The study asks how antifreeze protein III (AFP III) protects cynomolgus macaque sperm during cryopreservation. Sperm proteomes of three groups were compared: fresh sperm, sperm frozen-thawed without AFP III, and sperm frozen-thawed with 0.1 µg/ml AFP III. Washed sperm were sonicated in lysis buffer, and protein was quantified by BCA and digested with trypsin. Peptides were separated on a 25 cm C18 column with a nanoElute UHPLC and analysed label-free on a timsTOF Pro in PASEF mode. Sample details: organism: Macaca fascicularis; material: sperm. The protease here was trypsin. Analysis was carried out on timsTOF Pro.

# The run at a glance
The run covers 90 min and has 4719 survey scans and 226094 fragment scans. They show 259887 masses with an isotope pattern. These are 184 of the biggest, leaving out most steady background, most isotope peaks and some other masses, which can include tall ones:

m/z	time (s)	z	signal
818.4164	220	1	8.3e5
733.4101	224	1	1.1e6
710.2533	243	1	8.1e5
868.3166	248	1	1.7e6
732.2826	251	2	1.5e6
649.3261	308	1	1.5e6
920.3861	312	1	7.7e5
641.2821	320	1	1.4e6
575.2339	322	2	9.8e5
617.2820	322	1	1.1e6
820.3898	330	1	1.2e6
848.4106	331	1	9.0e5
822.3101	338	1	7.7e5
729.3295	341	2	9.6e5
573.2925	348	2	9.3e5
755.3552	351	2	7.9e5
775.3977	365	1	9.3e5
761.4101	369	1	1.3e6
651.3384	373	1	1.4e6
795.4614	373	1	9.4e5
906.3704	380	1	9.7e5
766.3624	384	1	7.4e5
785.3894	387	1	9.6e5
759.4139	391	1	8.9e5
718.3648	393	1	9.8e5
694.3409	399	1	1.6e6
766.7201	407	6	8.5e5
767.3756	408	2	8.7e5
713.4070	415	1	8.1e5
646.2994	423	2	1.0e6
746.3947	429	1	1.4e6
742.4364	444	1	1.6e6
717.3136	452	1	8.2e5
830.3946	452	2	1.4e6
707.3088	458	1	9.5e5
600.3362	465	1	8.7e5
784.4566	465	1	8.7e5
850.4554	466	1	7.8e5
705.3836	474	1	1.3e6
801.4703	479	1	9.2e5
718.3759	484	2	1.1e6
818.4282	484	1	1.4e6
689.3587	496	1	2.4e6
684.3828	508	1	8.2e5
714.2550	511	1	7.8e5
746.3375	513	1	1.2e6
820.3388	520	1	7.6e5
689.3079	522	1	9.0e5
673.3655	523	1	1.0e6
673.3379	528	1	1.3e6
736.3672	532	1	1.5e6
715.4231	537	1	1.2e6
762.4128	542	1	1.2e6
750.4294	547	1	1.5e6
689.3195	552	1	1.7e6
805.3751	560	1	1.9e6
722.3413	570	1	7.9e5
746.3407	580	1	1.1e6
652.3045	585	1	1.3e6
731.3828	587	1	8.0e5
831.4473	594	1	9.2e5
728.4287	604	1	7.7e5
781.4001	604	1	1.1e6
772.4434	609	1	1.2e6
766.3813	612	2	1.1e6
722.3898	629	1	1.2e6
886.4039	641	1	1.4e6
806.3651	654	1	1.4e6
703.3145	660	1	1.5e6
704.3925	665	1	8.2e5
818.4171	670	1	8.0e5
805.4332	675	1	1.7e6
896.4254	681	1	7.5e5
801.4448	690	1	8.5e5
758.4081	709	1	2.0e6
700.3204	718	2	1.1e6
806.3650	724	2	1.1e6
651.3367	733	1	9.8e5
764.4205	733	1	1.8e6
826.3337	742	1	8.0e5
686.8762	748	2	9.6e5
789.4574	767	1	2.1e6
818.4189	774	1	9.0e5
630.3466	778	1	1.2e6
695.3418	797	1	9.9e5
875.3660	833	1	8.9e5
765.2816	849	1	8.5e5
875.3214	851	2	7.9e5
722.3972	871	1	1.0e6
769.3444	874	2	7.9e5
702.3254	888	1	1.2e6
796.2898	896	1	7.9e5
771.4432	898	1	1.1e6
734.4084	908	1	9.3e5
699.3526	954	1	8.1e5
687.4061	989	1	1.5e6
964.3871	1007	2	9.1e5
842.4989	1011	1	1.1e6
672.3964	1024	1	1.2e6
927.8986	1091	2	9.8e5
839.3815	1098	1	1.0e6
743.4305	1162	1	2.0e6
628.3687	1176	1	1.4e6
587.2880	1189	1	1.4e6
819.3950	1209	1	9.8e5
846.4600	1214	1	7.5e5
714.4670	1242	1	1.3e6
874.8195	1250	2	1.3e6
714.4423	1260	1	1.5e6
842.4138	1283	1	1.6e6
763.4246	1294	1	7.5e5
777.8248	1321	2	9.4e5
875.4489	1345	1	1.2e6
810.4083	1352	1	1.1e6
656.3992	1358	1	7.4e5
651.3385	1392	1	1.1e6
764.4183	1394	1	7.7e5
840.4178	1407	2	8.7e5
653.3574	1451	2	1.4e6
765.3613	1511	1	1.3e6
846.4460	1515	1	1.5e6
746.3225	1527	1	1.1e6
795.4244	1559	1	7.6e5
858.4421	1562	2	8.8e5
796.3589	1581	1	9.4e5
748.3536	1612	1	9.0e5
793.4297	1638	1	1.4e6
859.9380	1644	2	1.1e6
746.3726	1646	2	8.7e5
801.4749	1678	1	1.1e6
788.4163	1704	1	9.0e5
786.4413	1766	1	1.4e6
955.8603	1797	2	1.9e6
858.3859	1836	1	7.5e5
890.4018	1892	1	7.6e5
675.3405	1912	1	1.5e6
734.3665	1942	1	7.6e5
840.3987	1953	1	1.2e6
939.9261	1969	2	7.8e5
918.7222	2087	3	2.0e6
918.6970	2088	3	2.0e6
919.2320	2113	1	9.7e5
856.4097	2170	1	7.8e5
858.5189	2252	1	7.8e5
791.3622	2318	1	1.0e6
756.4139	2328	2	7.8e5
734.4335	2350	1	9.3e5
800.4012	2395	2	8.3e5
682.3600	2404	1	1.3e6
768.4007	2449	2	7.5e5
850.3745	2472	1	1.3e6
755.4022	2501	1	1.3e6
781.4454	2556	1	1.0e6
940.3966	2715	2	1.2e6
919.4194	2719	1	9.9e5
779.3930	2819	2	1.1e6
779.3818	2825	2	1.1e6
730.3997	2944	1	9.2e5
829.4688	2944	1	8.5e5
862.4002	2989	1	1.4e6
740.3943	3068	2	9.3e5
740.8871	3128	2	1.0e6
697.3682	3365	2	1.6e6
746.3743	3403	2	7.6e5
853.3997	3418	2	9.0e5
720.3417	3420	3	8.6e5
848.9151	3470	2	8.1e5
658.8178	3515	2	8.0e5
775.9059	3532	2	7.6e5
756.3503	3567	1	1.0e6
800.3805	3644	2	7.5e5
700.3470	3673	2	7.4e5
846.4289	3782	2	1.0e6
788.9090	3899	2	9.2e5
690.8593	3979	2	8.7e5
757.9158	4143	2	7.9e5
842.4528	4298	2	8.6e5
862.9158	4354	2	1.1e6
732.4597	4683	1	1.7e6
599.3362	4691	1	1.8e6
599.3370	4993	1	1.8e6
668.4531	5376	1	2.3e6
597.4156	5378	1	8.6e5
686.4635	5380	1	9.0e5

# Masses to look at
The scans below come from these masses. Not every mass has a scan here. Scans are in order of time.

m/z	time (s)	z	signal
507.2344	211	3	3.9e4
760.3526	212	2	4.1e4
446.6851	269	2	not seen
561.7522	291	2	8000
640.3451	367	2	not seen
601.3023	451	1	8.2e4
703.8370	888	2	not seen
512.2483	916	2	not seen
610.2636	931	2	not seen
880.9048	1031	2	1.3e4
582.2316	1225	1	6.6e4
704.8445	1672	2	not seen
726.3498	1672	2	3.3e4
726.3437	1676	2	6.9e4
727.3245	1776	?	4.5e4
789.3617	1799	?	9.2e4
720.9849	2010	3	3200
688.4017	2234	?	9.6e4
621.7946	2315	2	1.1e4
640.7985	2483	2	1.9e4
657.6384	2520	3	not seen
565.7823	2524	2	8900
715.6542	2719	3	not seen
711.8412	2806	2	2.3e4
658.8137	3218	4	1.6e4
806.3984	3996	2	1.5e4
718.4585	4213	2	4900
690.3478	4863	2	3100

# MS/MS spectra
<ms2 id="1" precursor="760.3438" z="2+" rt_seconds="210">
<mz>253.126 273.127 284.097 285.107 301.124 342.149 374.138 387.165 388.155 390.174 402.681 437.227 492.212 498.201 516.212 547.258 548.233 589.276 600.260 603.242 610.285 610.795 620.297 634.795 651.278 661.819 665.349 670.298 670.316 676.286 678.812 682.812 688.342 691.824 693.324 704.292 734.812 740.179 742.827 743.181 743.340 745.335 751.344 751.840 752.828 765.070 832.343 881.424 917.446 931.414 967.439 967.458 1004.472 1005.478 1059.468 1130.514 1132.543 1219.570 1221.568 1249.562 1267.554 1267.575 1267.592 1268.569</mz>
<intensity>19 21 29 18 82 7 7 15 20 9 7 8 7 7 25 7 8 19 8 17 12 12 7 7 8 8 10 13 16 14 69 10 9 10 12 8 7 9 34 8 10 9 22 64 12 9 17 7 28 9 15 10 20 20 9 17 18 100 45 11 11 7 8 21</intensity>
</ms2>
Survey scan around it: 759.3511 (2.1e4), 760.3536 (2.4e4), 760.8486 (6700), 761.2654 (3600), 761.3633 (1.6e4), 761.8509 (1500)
Interpreted peaks: y2 +PH (253.126), y5 +QAH (589.276), y6 +V (688.342), y8 +TQ (917.446), y9 +S (1004.472), y10 +Q (1132.543), y11 +S (1219.570), y11++ (610.285), y12++ +H (678.812), b2 +YH (301.124), b3 +S (388.155), b4 +Q (516.212), b5 +S (603.242), b6 +T (704.292), b7 +Q (832.343), b8 +V (931.414), b9 +Q (1059.468), b10 +A (1130.514), b11 +H (1267.575), b12++ +P (682.812), y12-NH3++ (670.298), b4-H2O (498.201), b11-H2O (1249.562), a2 (273.127), precursor-H2O++ (751.344), precursor-NH3++ (751.840), y9 iso1 (1005.478)
Candidates, best first:
1) YHSQSTQVQAHPH - 99%

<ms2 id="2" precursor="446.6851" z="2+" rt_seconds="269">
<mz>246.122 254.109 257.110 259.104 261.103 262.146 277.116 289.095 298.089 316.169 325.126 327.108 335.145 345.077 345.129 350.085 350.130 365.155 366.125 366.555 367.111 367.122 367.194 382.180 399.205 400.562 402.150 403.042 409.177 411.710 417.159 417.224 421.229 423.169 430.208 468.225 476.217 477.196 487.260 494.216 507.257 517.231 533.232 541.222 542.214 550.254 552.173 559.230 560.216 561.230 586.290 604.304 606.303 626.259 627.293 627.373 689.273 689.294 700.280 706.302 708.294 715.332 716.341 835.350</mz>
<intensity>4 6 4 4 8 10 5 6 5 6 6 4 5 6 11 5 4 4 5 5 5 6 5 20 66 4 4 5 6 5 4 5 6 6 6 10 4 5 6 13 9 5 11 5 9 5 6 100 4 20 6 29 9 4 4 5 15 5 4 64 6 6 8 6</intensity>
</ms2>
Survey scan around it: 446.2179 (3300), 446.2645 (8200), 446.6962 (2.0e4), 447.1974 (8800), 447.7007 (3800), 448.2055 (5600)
Interpreted peaks: y2 +SR (262.146), y3 +H (399.205), y4 +C(+57.02) (559.230), y5 +F (706.302), y6 +E (835.350), y3-NH3 (382.180), y4-H2O (541.222), y4-NH3 (542.214), y5-NH3 (689.273), y6-H2O++ (409.177), int. EF-H2O (259.104), int. EF (277.116)
Candidates, best first:
1) GEFC(+57.02)HSR - 99%

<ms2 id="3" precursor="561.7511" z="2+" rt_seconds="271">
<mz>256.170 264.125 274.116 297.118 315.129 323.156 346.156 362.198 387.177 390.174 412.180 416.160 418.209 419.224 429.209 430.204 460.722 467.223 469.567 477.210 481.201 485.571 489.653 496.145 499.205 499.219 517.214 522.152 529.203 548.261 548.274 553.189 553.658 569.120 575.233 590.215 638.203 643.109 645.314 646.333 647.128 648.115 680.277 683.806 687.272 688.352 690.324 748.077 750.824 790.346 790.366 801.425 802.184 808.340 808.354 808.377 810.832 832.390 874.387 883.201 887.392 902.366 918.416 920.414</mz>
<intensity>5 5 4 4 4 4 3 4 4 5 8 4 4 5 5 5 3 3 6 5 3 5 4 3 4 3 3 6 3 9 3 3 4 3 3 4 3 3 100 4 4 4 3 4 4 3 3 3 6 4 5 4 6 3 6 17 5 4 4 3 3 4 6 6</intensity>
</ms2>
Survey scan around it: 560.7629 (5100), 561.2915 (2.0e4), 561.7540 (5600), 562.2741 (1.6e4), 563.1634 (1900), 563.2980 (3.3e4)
Interpreted peaks: y3 +QSK (362.198), y4 +G (419.224), y5 +E (548.261), y6 +P (645.314), y6++ (323.156), y7 +Y (808.377), b3 +GEQ (315.129), b5 +YP (575.233), y7-H2O (790.366), y8-H2O (918.416), b3-H2O (297.118), int. PEGQ (412.180)
Candidates, best first:
1) GEQYPEGQSK - 99%

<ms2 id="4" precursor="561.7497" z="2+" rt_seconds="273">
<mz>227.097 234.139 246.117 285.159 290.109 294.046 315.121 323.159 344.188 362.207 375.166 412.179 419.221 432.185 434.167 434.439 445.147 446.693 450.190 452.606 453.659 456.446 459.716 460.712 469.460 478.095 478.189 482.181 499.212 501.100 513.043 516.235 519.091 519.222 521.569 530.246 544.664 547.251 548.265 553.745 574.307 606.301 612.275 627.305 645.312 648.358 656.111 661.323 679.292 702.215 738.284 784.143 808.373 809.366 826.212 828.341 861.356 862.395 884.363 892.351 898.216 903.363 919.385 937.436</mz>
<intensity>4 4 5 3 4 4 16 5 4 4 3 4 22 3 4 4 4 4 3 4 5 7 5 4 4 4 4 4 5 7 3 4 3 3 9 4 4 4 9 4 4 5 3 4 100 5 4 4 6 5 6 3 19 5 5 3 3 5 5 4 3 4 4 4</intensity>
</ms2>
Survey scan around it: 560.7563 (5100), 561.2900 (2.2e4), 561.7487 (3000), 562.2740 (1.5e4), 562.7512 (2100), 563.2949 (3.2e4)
The same precursor as scan 3 and at about the same time. Recurring here: scan 3's b3, y3, y4, y5, y6, y6++ and y7.
Interpreted peaks: y2 +SK (234.139), y3 +Q (362.207), y4 +G (419.221), y5 +E (548.265), y6 +P (645.312), y6++ (323.159), y7 +Y (808.373), b3 +GEQ (315.121), b4 +Y (478.189), y3-H2O (344.188), y5-H2O (530.246), y6-H2O (627.305), y8-H2O++ (459.716), int. PEGQ (412.179), int. PEGQS (499.212)
Candidates, best first:
1) GEQYPEGQSK - 99%

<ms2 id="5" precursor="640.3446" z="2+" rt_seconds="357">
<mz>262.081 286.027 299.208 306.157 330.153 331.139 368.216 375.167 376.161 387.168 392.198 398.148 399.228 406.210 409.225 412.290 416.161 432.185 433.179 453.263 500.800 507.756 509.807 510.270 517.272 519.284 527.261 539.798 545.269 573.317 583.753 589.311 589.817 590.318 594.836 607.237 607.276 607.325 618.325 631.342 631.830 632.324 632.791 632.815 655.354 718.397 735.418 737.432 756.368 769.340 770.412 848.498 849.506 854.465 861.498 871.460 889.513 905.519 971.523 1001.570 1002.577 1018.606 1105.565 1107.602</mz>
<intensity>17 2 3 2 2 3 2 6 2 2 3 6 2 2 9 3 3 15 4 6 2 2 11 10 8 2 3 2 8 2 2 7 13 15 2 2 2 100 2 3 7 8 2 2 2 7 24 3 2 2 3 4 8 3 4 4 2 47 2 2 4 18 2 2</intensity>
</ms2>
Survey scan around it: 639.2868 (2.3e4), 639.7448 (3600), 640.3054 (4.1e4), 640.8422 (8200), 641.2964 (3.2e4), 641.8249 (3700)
Interpreted peaks: y3 +PHR (409.225), y4 +T (510.270), y5 +P (607.325), y6 +K (735.418), y6++ (368.216), y7 +L (848.498), y8 +G (905.519), y8++ (453.263), y9 +I (1018.606), y9++ (509.807), y10++ +C(+57.02) (589.817), b2 +TC(+57.02) (262.081), b3 +I (375.167), b4 +G (432.185), b5 +L (545.269), b7 +KP (770.412), b8 +T (871.460), b10 +PH (1105.565), y3-NH3 (392.198), y5-H2O (589.311), y6-NH3 (718.397), y9-NH3 (1001.570), y9-H2O++ (500.800), b5-H2O (527.261), b6-H2O (655.354), a5 (517.272), precursor-H2O++ (631.342), precursor-NH3++ (631.830), int. C(+57.02)IG (331.139), y10++ iso1 (590.318)
Candidates, best first:
1) TC(+57.02)IGLKPTPHR - 99%

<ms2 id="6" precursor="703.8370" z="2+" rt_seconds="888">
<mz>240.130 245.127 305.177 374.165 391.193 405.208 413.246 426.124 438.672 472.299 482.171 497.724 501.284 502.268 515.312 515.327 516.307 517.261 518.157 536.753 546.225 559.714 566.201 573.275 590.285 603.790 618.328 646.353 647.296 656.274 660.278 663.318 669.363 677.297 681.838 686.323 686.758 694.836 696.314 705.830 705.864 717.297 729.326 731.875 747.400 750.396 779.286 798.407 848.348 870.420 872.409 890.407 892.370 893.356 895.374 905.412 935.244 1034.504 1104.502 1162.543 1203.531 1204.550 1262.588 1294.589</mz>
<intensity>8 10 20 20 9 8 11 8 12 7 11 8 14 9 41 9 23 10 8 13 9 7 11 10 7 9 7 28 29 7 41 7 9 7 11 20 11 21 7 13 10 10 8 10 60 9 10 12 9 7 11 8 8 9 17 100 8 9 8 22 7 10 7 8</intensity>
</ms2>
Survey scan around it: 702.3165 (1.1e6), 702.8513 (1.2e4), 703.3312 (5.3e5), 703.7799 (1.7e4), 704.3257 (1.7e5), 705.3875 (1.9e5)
Interpreted peaks: y3 +TGK (305.177), y5 +PL (515.312), y8 +C(+57.02)T(-18.01)M(+15.99) (905.412), y9++ +K (517.261), y10 +E (1162.543), y11++ +M (647.296), b2 +IM (245.127), b3 +E (374.165), b4 +K (502.268), b7 +C(+57.02)T(-18.01)M(+15.99) (892.370), b10 +PLT (1203.531), y10-NH3++ (573.275), precursor-H2O++ (694.836)
Candidates, best first:
1) IMEKC(+57.02)T(-18.01)M(+15.99)PLTGK - 90%

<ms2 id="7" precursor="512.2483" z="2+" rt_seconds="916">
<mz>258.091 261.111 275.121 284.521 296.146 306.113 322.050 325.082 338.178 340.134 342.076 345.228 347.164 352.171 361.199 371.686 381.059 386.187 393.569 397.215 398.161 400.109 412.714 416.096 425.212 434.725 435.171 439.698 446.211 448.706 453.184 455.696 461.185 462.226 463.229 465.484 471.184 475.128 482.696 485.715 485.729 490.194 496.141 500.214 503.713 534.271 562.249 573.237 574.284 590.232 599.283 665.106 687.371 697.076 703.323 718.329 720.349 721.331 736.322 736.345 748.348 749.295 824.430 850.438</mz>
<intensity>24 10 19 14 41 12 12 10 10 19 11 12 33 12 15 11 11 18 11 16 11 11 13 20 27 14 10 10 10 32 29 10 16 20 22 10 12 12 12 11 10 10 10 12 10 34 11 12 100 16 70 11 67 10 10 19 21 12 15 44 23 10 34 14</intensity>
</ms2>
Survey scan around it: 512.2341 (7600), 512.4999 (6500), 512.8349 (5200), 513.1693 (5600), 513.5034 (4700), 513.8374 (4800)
Interpreted peaks: y3 +WEK (462.226), y4 +H (599.283), y5 +H (736.345), b4 (425.212), b6 +HW (748.348), y5-H2O (718.329), a4 (397.215), a6 (720.349)
Candidates, best first:
1) SSLHHWEK - 95%

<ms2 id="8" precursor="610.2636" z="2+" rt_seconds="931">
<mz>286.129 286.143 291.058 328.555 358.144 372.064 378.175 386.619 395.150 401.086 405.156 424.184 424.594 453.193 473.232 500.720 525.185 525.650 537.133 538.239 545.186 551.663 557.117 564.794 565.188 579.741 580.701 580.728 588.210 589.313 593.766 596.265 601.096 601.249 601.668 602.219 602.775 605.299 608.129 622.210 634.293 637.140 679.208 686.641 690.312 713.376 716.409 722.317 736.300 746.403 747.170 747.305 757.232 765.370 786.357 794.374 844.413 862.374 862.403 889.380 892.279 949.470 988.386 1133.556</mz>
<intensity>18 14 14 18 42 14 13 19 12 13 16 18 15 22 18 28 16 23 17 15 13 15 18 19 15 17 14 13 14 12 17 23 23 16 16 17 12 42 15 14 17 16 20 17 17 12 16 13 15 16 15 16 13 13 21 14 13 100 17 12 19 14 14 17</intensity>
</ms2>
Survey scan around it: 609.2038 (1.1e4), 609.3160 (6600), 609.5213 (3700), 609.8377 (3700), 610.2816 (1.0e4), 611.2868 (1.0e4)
Interpreted peaks: y5 (605.299), y7 +PC(+57.02) (862.374), b3 +YGH (358.144), b8 (988.386)
Candidates, best first:
1) YGHPC(+57.02)PFEGR - 30%

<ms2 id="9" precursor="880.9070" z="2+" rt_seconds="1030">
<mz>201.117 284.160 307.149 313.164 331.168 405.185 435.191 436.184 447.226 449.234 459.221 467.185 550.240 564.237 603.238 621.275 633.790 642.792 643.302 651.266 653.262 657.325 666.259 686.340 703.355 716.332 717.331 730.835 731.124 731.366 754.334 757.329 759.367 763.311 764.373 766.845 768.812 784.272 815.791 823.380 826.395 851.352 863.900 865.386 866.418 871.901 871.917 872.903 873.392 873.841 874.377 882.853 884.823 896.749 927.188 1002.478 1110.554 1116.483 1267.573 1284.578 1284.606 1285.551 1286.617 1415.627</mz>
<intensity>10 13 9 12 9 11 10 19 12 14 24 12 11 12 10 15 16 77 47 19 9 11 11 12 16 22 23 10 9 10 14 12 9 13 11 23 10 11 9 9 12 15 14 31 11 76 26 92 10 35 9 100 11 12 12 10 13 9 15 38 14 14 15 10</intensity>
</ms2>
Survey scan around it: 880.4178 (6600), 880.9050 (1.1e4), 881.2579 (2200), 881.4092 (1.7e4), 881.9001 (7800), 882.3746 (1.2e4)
Interpreted peaks: y2 +C(+57.02)K (307.149), y3 +E (436.184), y4 +Q (564.237), y5 +S (651.266), y6 +I (764.373), y8 +HT (1002.478), y11 +PAN (1284.606), y11++ (642.792), y12++ +F (716.332), b7 (759.367), b10 +HTI (1110.554), y9-NH3++ (550.240), y11-NH3 (1267.573), y11-H2O++ (633.790), b4-H2O (459.221), a7 (731.366), precursor-H2O++ (871.917)
Candidates, best first:
1) EVTFPANHTISQEC(+57.02)K - 99%

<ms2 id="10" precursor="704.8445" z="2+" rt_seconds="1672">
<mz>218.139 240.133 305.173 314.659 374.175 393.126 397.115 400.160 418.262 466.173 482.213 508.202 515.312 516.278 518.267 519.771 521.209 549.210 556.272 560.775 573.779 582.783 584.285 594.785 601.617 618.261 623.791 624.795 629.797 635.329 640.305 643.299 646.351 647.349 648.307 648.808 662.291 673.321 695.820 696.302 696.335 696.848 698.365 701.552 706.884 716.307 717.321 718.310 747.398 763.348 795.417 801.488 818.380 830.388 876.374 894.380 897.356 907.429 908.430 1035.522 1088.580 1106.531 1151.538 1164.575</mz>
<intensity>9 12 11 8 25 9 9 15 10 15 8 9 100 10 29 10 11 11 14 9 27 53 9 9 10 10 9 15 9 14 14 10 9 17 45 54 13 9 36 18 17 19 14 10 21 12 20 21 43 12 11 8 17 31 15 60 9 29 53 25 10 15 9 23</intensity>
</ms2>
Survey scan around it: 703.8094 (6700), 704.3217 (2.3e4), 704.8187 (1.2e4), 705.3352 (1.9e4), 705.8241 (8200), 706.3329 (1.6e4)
Compared with scan 6, this peptide measures about 2.02 Da heavier. The peaks in common include that scan's b3, y3 and y5. Shifted by that mass, divided by the ion's charge: that scan's b7 to 894.380, y8 to 907.429, y9++ to 518.267, y10 to 1164.575, y11++ to 648.307.
Interpreted peaks: y3 +TGK (305.173), y4 +L (418.262), y5 +P (515.312), y6 +M (646.351), y7 +T (747.398), y8 +C(+57.02) (907.429), y9 +K (1035.522), y9++ (518.267), y10 +E (1164.575), y10++ (582.783), y11++ +M (648.307), b3 +IME (374.175), b5 +KC(+57.02) (662.291), b6 +T (763.348), b7 +M (894.380), y10-H2O++ (573.779), b7-H2O (876.374), precursor-NH3++ (696.335), int. MEKC(+57.02) (549.210), y11++ iso1 (648.808)
Candidates, best first:
1) IMEKC(+57.02)TMPLTGK - 99%

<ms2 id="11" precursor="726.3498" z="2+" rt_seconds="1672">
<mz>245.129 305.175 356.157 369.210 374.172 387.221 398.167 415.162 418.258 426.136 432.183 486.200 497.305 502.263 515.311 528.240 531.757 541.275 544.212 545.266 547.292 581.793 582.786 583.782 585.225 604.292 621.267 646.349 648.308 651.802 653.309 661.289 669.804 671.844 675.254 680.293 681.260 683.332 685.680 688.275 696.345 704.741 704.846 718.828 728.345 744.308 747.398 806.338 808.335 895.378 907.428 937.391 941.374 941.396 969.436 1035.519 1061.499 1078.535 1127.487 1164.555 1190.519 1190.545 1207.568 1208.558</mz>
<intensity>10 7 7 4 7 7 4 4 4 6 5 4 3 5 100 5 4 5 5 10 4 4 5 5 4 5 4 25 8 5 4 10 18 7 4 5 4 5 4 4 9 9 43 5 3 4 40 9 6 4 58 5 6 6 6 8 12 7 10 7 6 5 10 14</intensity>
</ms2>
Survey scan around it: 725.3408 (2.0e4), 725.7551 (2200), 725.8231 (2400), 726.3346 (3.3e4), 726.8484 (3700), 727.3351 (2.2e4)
Compared with scan 10, the neutral mass is about 43.01 Da heavier. Recurring here: that scan's b3, y3, y4, y5, y6, y7 and y8. Moved by the same mass, divided by the ion's charge: that scan's b7 to 937.391, y9 to 1078.535, y10 to 1207.568, y10++ to 604.292, y11++ to 669.804.
Interpreted peaks: y3 +TGK (305.175), y4 +L (418.258), y5 +P (515.311), y6 +M (646.349), y7 +T (747.398), y8 +C(+57.02) (907.428), y9 +K(+43.01) (1078.535), y10 +E (1207.568), y10++ (604.292), y11++ +M (669.804), b2 +IM (245.129), b3 +E (374.172), b4 +K(+43.01) (545.266), b6 +C(+57.02)T (806.338), b7 +M (937.391), b11++ (653.309), y5-H2O (497.305), y9-NH3 (1061.499), y10-NH3 (1190.545), y11-NH3++ (661.289), b3-H2O (356.157), b4-NH3 (528.240), b5-NH3 (688.275), int. PLTG (369.210), int. MEK(+43.01) (432.183)
Candidates, best first:
1) IMEK(+43.01)C(+57.02)TMPLTGK - 90%

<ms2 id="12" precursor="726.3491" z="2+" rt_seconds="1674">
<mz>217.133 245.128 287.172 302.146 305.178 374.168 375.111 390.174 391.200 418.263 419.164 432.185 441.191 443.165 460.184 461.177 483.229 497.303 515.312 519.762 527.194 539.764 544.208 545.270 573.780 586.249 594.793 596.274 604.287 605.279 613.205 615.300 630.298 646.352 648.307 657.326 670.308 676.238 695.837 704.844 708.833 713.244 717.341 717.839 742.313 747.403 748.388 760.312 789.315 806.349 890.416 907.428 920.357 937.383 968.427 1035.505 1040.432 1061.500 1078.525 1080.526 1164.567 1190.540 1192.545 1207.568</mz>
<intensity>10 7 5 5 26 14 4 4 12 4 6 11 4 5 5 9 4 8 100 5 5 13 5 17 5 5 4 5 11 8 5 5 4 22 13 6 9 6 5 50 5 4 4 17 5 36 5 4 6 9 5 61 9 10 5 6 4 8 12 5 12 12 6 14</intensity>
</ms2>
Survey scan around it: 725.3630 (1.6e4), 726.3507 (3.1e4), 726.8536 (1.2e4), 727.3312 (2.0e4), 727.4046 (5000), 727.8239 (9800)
Same precursor as scan 11 and at about the same time. Shared peaks include scan 11's y4, y5, y6, y7, y8, y9, y10 and y10++.
Interpreted peaks: y3 +TGK (305.178), y4 +L (418.263), y5 +P (515.312), y6 +M (646.352), y7 +T (747.403), y8 +C(+57.02) (907.428), y9 +K(+43.01) (1078.525), y9++ (539.764), y10 +E (1207.568), y10++ (604.287), b2 +IM (245.128), b3 +E (374.168), b4 +K(+43.01) (545.270), b6 +C(+57.02)T (806.349), b7 +M (937.383), y3-H2O (287.172), y5-H2O (497.303), y9-NH3 (1061.500), y10-NH3 (1190.540), b6-NH3 (789.315), b7-NH3 (920.357), b7-H2O++ (460.184), a2 (217.133), precursor-H2O++ (717.341), precursor-NH3++ (717.839), int. MEK(+43.01) (432.185), int. EK(+43.01)C(+57.02)-H2O (443.165), int. EK(+43.01)C(+57.02) (461.177)
Candidates, best first:
1) IMEK(+43.01)C(+57.02)TMPLTGK - 90%

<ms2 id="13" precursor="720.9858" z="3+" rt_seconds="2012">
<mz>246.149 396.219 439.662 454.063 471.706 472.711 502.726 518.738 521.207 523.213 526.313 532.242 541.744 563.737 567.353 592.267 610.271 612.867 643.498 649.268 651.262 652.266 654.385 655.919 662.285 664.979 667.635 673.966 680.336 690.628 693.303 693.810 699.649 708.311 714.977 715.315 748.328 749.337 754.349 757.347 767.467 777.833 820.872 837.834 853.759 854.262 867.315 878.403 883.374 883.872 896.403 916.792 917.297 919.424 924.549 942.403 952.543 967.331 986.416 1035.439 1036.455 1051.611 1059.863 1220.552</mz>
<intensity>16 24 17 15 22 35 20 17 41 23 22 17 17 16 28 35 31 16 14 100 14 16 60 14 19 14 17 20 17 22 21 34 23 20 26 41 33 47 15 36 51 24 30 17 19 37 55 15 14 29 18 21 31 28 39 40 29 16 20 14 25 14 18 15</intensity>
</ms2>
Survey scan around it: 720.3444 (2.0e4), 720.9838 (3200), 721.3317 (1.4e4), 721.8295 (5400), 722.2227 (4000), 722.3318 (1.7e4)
Interpreted peaks: y2 +AR (246.149), y4 +C(+57.02)D (521.207), y5 +Q (649.268), y6 +V (748.328), y9 +GT(-18.01)F (1035.439), y11++ +PS (610.271), y15++ (883.374), b4 (396.219), b6 +FH (680.336), b8 +M(+15.99)D (942.403), b8++ (471.706), b10++ +PS (563.737), b11++ +G (592.267), b15++ (820.872), b8-CH4SO (878.403), precursor-CH4SO+++ (699.649), precursor-H2O+++ (714.977), precursor-NH3+++ (715.315), y15++ iso1 (883.872)
Candidates, best first:
1) GPQLFHM(+15.99)DPSGT(-18.01)FVQC(+57.02)DAR - 35%
2) GPQLFHM(+15.99)DPS(-18.01)GTFVQC(+57.02)DAR - 5%

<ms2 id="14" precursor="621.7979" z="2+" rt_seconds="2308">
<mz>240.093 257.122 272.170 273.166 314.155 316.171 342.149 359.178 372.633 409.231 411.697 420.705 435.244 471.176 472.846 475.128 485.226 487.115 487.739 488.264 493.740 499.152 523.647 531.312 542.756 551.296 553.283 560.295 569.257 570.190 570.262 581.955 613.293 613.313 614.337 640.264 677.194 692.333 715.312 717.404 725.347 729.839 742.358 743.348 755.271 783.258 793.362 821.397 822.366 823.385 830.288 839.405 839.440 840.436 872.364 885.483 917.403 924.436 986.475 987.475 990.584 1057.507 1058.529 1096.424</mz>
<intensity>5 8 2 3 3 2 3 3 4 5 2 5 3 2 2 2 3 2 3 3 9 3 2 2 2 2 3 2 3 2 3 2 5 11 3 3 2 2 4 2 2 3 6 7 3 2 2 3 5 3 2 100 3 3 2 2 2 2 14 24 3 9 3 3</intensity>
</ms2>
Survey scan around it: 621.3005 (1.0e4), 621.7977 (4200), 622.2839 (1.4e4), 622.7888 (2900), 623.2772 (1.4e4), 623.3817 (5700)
Interpreted peaks: y2 +PR (272.170), y3 +H (409.231), y5 +GF (613.313), y6 +E (742.358), y7 +P (839.405), y8 +F (986.475), y8++ (493.740), y9 +A (1057.507), b3 +NAA (257.122), y7-H2O (821.397), y7-NH3 (822.366), y7-NH3++ (411.697), y8-NH3++ (485.226), b3-NH3 (240.093), precursor-NH3++ (613.293)
Candidates, best first:
1) NAAFPEGFHPR - 99%

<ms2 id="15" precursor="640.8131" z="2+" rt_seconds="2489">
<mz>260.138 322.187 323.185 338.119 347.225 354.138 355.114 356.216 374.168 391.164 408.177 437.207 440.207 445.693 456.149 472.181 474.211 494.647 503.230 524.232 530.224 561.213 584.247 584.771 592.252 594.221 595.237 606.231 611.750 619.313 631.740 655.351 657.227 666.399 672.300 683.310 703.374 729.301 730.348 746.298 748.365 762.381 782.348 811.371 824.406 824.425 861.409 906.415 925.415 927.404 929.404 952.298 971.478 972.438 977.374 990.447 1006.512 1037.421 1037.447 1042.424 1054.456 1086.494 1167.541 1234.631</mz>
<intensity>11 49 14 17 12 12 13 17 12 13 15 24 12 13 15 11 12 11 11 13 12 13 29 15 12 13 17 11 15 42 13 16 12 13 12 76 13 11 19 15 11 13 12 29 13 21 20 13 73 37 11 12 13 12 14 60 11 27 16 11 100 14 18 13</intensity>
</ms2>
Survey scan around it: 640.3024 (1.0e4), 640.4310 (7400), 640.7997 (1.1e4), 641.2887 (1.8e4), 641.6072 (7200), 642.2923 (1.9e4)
Interpreted peaks: y2 +FR (322.187), y4 +M(+15.99)D (584.247), y5 +V (683.310), y6 +Q (811.371), y7 +N (925.415), y8 +E (1054.456), y9 +I (1167.541), b3 +IIE (356.216), y5-CH4SO (619.313)
Candidates, best first:
1) IIENQVM(+15.99)DFR - 99%

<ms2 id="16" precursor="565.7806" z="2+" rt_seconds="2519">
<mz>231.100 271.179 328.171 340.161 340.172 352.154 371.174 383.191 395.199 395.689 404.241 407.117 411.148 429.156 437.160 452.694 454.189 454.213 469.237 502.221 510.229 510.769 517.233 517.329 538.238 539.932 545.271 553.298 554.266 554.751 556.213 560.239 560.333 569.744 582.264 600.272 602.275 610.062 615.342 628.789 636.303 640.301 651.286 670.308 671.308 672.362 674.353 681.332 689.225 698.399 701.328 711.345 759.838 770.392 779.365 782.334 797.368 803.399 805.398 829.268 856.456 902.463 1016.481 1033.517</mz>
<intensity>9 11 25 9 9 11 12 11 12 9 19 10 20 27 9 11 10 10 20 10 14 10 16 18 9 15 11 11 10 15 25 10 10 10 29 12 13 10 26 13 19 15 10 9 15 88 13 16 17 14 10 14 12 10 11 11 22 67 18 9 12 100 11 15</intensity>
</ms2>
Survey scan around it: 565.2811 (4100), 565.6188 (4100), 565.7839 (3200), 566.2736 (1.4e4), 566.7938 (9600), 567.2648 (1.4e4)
Interpreted peaks: y4 (404.241), y6 +PN (615.342), y7 +G (672.362), y8 +M (803.399), y9 +V (902.463), y10 +M (1033.517), b3 +PMV (328.171), y10-NH3 (1016.481), int. PNTVG (469.237)
Candidates, best first:
1) PMVMGPNTVGK - 99%

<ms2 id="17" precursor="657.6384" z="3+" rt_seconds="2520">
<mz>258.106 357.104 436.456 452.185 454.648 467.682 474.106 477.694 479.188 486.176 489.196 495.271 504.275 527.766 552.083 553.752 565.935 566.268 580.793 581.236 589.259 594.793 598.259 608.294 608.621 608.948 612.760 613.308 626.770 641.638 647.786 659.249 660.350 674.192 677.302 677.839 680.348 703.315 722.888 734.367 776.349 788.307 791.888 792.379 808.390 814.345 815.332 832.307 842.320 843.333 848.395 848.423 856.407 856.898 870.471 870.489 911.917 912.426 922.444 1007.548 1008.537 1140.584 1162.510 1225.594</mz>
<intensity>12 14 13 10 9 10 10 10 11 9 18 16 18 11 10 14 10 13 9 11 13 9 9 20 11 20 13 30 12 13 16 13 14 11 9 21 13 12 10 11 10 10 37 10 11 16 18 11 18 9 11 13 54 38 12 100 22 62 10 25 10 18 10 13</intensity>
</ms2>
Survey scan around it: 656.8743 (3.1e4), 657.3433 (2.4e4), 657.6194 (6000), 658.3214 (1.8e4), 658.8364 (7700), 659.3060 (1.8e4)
Interpreted peaks: y6 (660.350), y8 +PL (870.489), y9 +H (1007.548), y9++ (504.275), y11 +SM (1225.594), y11++ (613.308), y12++ +E (677.839), y13++ +L (734.367), y14++ +D (791.888), y15++ +E (856.407), y9-H2O++ (495.271), y16-NH3++ (911.917), b7-H2O (815.332)
Candidates, best first:
1) MQEDLESMHPLLEEAAK - 99%

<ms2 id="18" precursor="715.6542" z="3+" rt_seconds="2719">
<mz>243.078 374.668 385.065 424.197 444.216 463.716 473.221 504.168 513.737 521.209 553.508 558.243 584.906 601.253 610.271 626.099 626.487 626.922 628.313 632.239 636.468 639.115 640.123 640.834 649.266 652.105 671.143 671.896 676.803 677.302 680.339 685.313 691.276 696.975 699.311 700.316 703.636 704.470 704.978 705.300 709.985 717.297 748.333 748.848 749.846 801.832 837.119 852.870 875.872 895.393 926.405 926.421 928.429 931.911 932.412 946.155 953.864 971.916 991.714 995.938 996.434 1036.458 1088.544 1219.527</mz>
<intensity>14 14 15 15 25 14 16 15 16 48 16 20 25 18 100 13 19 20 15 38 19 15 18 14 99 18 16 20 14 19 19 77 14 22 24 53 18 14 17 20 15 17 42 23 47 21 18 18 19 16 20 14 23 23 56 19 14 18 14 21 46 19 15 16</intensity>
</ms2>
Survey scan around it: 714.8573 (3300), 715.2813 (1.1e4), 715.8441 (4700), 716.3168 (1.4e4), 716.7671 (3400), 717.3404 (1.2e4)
Interpreted peaks: y4 (521.209), y5 +Q (649.266), y6 +V (748.333), y6++ (374.668), y7 +F (895.393), y8 +T (996.434), y11 +PS(-18.01)G (1219.527), y11++ (610.271), y14++ +HMD (801.832), y16++ +LF (931.911), y17++ +Q (995.938), b6 (680.339), b8 +MD (926.421), b8++ (463.716), b13++ (699.311), b14++ +V (748.848), y5-NH3 (632.239), y9-NH3 (1036.458), precursor-NH3+++ (709.985)
Candidates, best first:
1) GPQLFHMDPS(-18.01)GTFVQC(+57.02)DAR - 60%
2) GPQLFHMDPSGT(-18.01)FVQC(+57.02)DAR - 25%

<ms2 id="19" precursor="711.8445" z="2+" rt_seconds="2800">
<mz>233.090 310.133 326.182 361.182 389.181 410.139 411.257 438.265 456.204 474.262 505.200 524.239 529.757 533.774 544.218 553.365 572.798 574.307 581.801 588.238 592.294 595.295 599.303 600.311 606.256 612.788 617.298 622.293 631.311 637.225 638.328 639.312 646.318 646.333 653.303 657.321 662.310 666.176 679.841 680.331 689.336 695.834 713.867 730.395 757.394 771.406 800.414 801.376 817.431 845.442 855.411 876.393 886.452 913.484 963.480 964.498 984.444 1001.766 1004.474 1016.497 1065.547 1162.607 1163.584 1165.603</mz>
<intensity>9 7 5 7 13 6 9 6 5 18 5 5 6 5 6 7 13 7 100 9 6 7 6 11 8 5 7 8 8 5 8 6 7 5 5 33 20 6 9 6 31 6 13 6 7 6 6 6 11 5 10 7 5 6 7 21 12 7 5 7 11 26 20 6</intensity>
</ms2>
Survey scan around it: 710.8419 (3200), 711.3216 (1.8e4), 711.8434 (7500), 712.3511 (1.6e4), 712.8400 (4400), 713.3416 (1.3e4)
Interpreted peaks: y4 (592.294), y5 +P (689.336), y6 +K (817.431), y7 +F (964.498), y8 +T (1065.547), y9 +P (1162.607), y9++ (581.801), y10++ +E (646.333), b5 (606.256), y3-NH3 (389.181), y6-NH3 (800.414), y9-H2O++ (572.798), b5-H2O (588.238), a2 (233.090), int. PTFKPW (757.394)
Candidates, best first:
1) MEPTFKPWQMK - 99%

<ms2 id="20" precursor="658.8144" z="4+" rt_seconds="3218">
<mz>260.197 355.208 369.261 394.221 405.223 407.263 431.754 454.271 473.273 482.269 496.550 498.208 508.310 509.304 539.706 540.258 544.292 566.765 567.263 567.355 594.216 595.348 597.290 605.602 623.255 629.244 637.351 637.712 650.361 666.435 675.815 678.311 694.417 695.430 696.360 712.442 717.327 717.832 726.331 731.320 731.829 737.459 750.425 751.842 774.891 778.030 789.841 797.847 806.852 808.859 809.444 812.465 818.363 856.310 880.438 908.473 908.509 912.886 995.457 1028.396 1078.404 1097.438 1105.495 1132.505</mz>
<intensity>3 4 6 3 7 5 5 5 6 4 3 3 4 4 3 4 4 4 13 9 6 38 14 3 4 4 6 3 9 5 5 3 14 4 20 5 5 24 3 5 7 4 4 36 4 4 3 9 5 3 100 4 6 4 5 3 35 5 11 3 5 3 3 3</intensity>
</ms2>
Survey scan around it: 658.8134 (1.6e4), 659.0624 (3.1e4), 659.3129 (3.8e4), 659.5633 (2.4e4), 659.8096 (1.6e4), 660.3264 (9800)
Interpreted peaks: no assignments
Candidates, best first: no reliable match

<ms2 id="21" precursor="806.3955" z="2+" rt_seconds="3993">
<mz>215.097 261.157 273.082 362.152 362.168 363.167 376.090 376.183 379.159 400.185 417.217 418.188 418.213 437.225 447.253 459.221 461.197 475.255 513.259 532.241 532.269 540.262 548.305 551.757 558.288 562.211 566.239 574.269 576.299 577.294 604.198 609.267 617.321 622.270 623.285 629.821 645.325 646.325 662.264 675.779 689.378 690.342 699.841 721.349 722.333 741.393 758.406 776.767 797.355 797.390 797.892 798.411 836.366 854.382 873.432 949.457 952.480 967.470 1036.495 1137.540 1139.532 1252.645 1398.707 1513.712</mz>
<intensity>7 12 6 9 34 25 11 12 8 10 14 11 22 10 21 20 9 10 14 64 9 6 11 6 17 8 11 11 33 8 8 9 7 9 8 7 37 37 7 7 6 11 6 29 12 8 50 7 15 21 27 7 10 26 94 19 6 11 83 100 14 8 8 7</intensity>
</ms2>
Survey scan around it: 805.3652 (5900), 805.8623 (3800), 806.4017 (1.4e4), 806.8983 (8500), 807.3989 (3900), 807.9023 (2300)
Interpreted peaks: y3 +QNR (417.217), y4 +D (532.241), y5 +L (645.325), y6 +I (758.406), y7 +D (873.432), y7++ (437.225), y8 +Y (1036.495), y9 +T (1137.540), b2 +VD (215.097), b3 +F (362.168), b4 +L (475.255), b5 +T (576.299), b7 +YD (854.382), b8 +I (967.470), y3-NH3 (400.185), y6-NH3 (741.393), y11-H2O++ (690.342), b5-H2O (558.288), b6-H2O (721.349), b7-H2O (836.366), b8-H2O (949.457), a4 (447.253), a5 (548.305), precursor-H2O++ (797.390), precursor-NH3++ (797.892), int. FL (261.157), int. DFL (376.183)
Candidates, best first:
1) VDFLTYDILDQNR - 99%

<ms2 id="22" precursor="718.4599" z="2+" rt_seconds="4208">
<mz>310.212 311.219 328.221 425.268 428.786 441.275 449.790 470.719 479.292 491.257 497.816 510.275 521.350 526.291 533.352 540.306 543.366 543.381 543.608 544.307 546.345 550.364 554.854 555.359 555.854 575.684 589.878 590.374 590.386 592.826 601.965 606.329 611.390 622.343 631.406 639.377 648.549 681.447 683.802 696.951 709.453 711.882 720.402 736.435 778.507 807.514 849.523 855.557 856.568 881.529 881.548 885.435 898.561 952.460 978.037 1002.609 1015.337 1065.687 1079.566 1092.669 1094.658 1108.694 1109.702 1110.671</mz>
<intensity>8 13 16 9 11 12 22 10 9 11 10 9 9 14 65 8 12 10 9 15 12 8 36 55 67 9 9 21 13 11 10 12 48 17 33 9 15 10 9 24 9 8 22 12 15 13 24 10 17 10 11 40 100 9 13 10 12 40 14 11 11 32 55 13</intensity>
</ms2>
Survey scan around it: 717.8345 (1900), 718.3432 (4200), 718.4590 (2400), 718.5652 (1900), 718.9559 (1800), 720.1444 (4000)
Interpreted peaks: y5 (543.381), y8 +PK(+43.01)S (898.561), y8++ (449.790), y10 +PL (1108.694), y10++ (554.854), y11++ +L (611.390), b3 +LTL (328.221), b4 +P (425.268), y8-NH3 (881.548), y8-NH3++ (441.275), y9-NH3++ (497.816), y10-NH3++ (546.345), b3-H2O (310.212), precursor-H2O++ (709.453), int. PLPK(+43.01) (479.292), int. PK(+43.01)SGL (526.291), int. PK(+43.01)SGLL (639.377)
Candidates, best first:
1) LTLPLPK(+43.01)SGLLLK - 40%

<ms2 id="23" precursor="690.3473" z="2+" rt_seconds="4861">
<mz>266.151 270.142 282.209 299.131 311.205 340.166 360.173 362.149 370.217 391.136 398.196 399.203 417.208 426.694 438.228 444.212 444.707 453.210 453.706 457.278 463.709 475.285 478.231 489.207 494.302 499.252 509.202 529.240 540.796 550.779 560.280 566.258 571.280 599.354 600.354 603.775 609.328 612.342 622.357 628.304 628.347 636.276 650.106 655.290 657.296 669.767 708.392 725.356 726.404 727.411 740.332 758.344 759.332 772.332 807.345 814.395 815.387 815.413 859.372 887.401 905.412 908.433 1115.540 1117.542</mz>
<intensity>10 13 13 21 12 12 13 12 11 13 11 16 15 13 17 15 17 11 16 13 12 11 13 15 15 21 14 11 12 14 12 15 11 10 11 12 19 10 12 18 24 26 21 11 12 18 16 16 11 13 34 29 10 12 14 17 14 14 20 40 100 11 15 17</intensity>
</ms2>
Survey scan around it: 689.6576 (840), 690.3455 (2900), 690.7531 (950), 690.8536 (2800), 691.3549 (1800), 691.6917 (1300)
Interpreted peaks: y4 (475.285), y5 +F (622.357), b4 (489.207), b6 +PA (657.296), b7 +T (758.344), b8 +F (905.412), b10 +PL (1115.540), y4-H2O (457.278), b7-H2O (740.332), b8-H2O (887.401), a3 (362.149), int. PAT (270.142), int. PATF (417.208)
Candidates, best first:
1) TQC(+57.02)VPATFPLVF - 85%

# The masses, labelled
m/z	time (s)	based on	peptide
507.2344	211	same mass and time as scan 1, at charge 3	YHSQSTQVQAHPH
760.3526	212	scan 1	YHSQSTQVQAHPH
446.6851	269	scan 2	GEFC(+57.02)HSR
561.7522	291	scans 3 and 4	GEQYPEGQSK
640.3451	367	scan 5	TC(+57.02)IGLKPTPHR
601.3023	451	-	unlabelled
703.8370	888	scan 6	IMEKC(+57.02)T(-18.01)M(+15.99)PLTGK
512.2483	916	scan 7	SSLHHWEK
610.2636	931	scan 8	YGHPC(+57.02)PFEGR (only a guess)
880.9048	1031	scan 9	EVTFPANHTISQEC(+57.02)K
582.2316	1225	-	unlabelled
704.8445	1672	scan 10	IMEKC(+57.02)TMPLTGK
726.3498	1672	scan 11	IMEK(+43.01)C(+57.02)TMPLTGK
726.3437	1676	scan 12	IMEK(+43.01)C(+57.02)TMPLTGK
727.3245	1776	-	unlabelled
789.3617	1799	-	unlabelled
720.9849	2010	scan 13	GPQLFHM(+15.99)DPSGT(-18.01)FVQC(+57.02)DAR (only a guess)
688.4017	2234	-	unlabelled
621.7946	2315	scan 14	NAAFPEGFHPR
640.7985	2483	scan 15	IIENQVM(+15.99)DFR
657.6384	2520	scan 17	MQEDLESMHPLLEEAAK
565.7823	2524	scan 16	PMVMGPNTVGK
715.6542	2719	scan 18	GPQLFHMDPS(-18.01)GTFVQC(+57.02)DAR (site uncertain)
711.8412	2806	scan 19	MEPTFKPWQMK
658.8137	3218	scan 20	unlabelled
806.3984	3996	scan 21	VDFLTYDILDQNR
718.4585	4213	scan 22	LTLPLPK(+43.01)SGLLLK (only a guess)
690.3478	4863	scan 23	TQC(+57.02)VPATFPLVF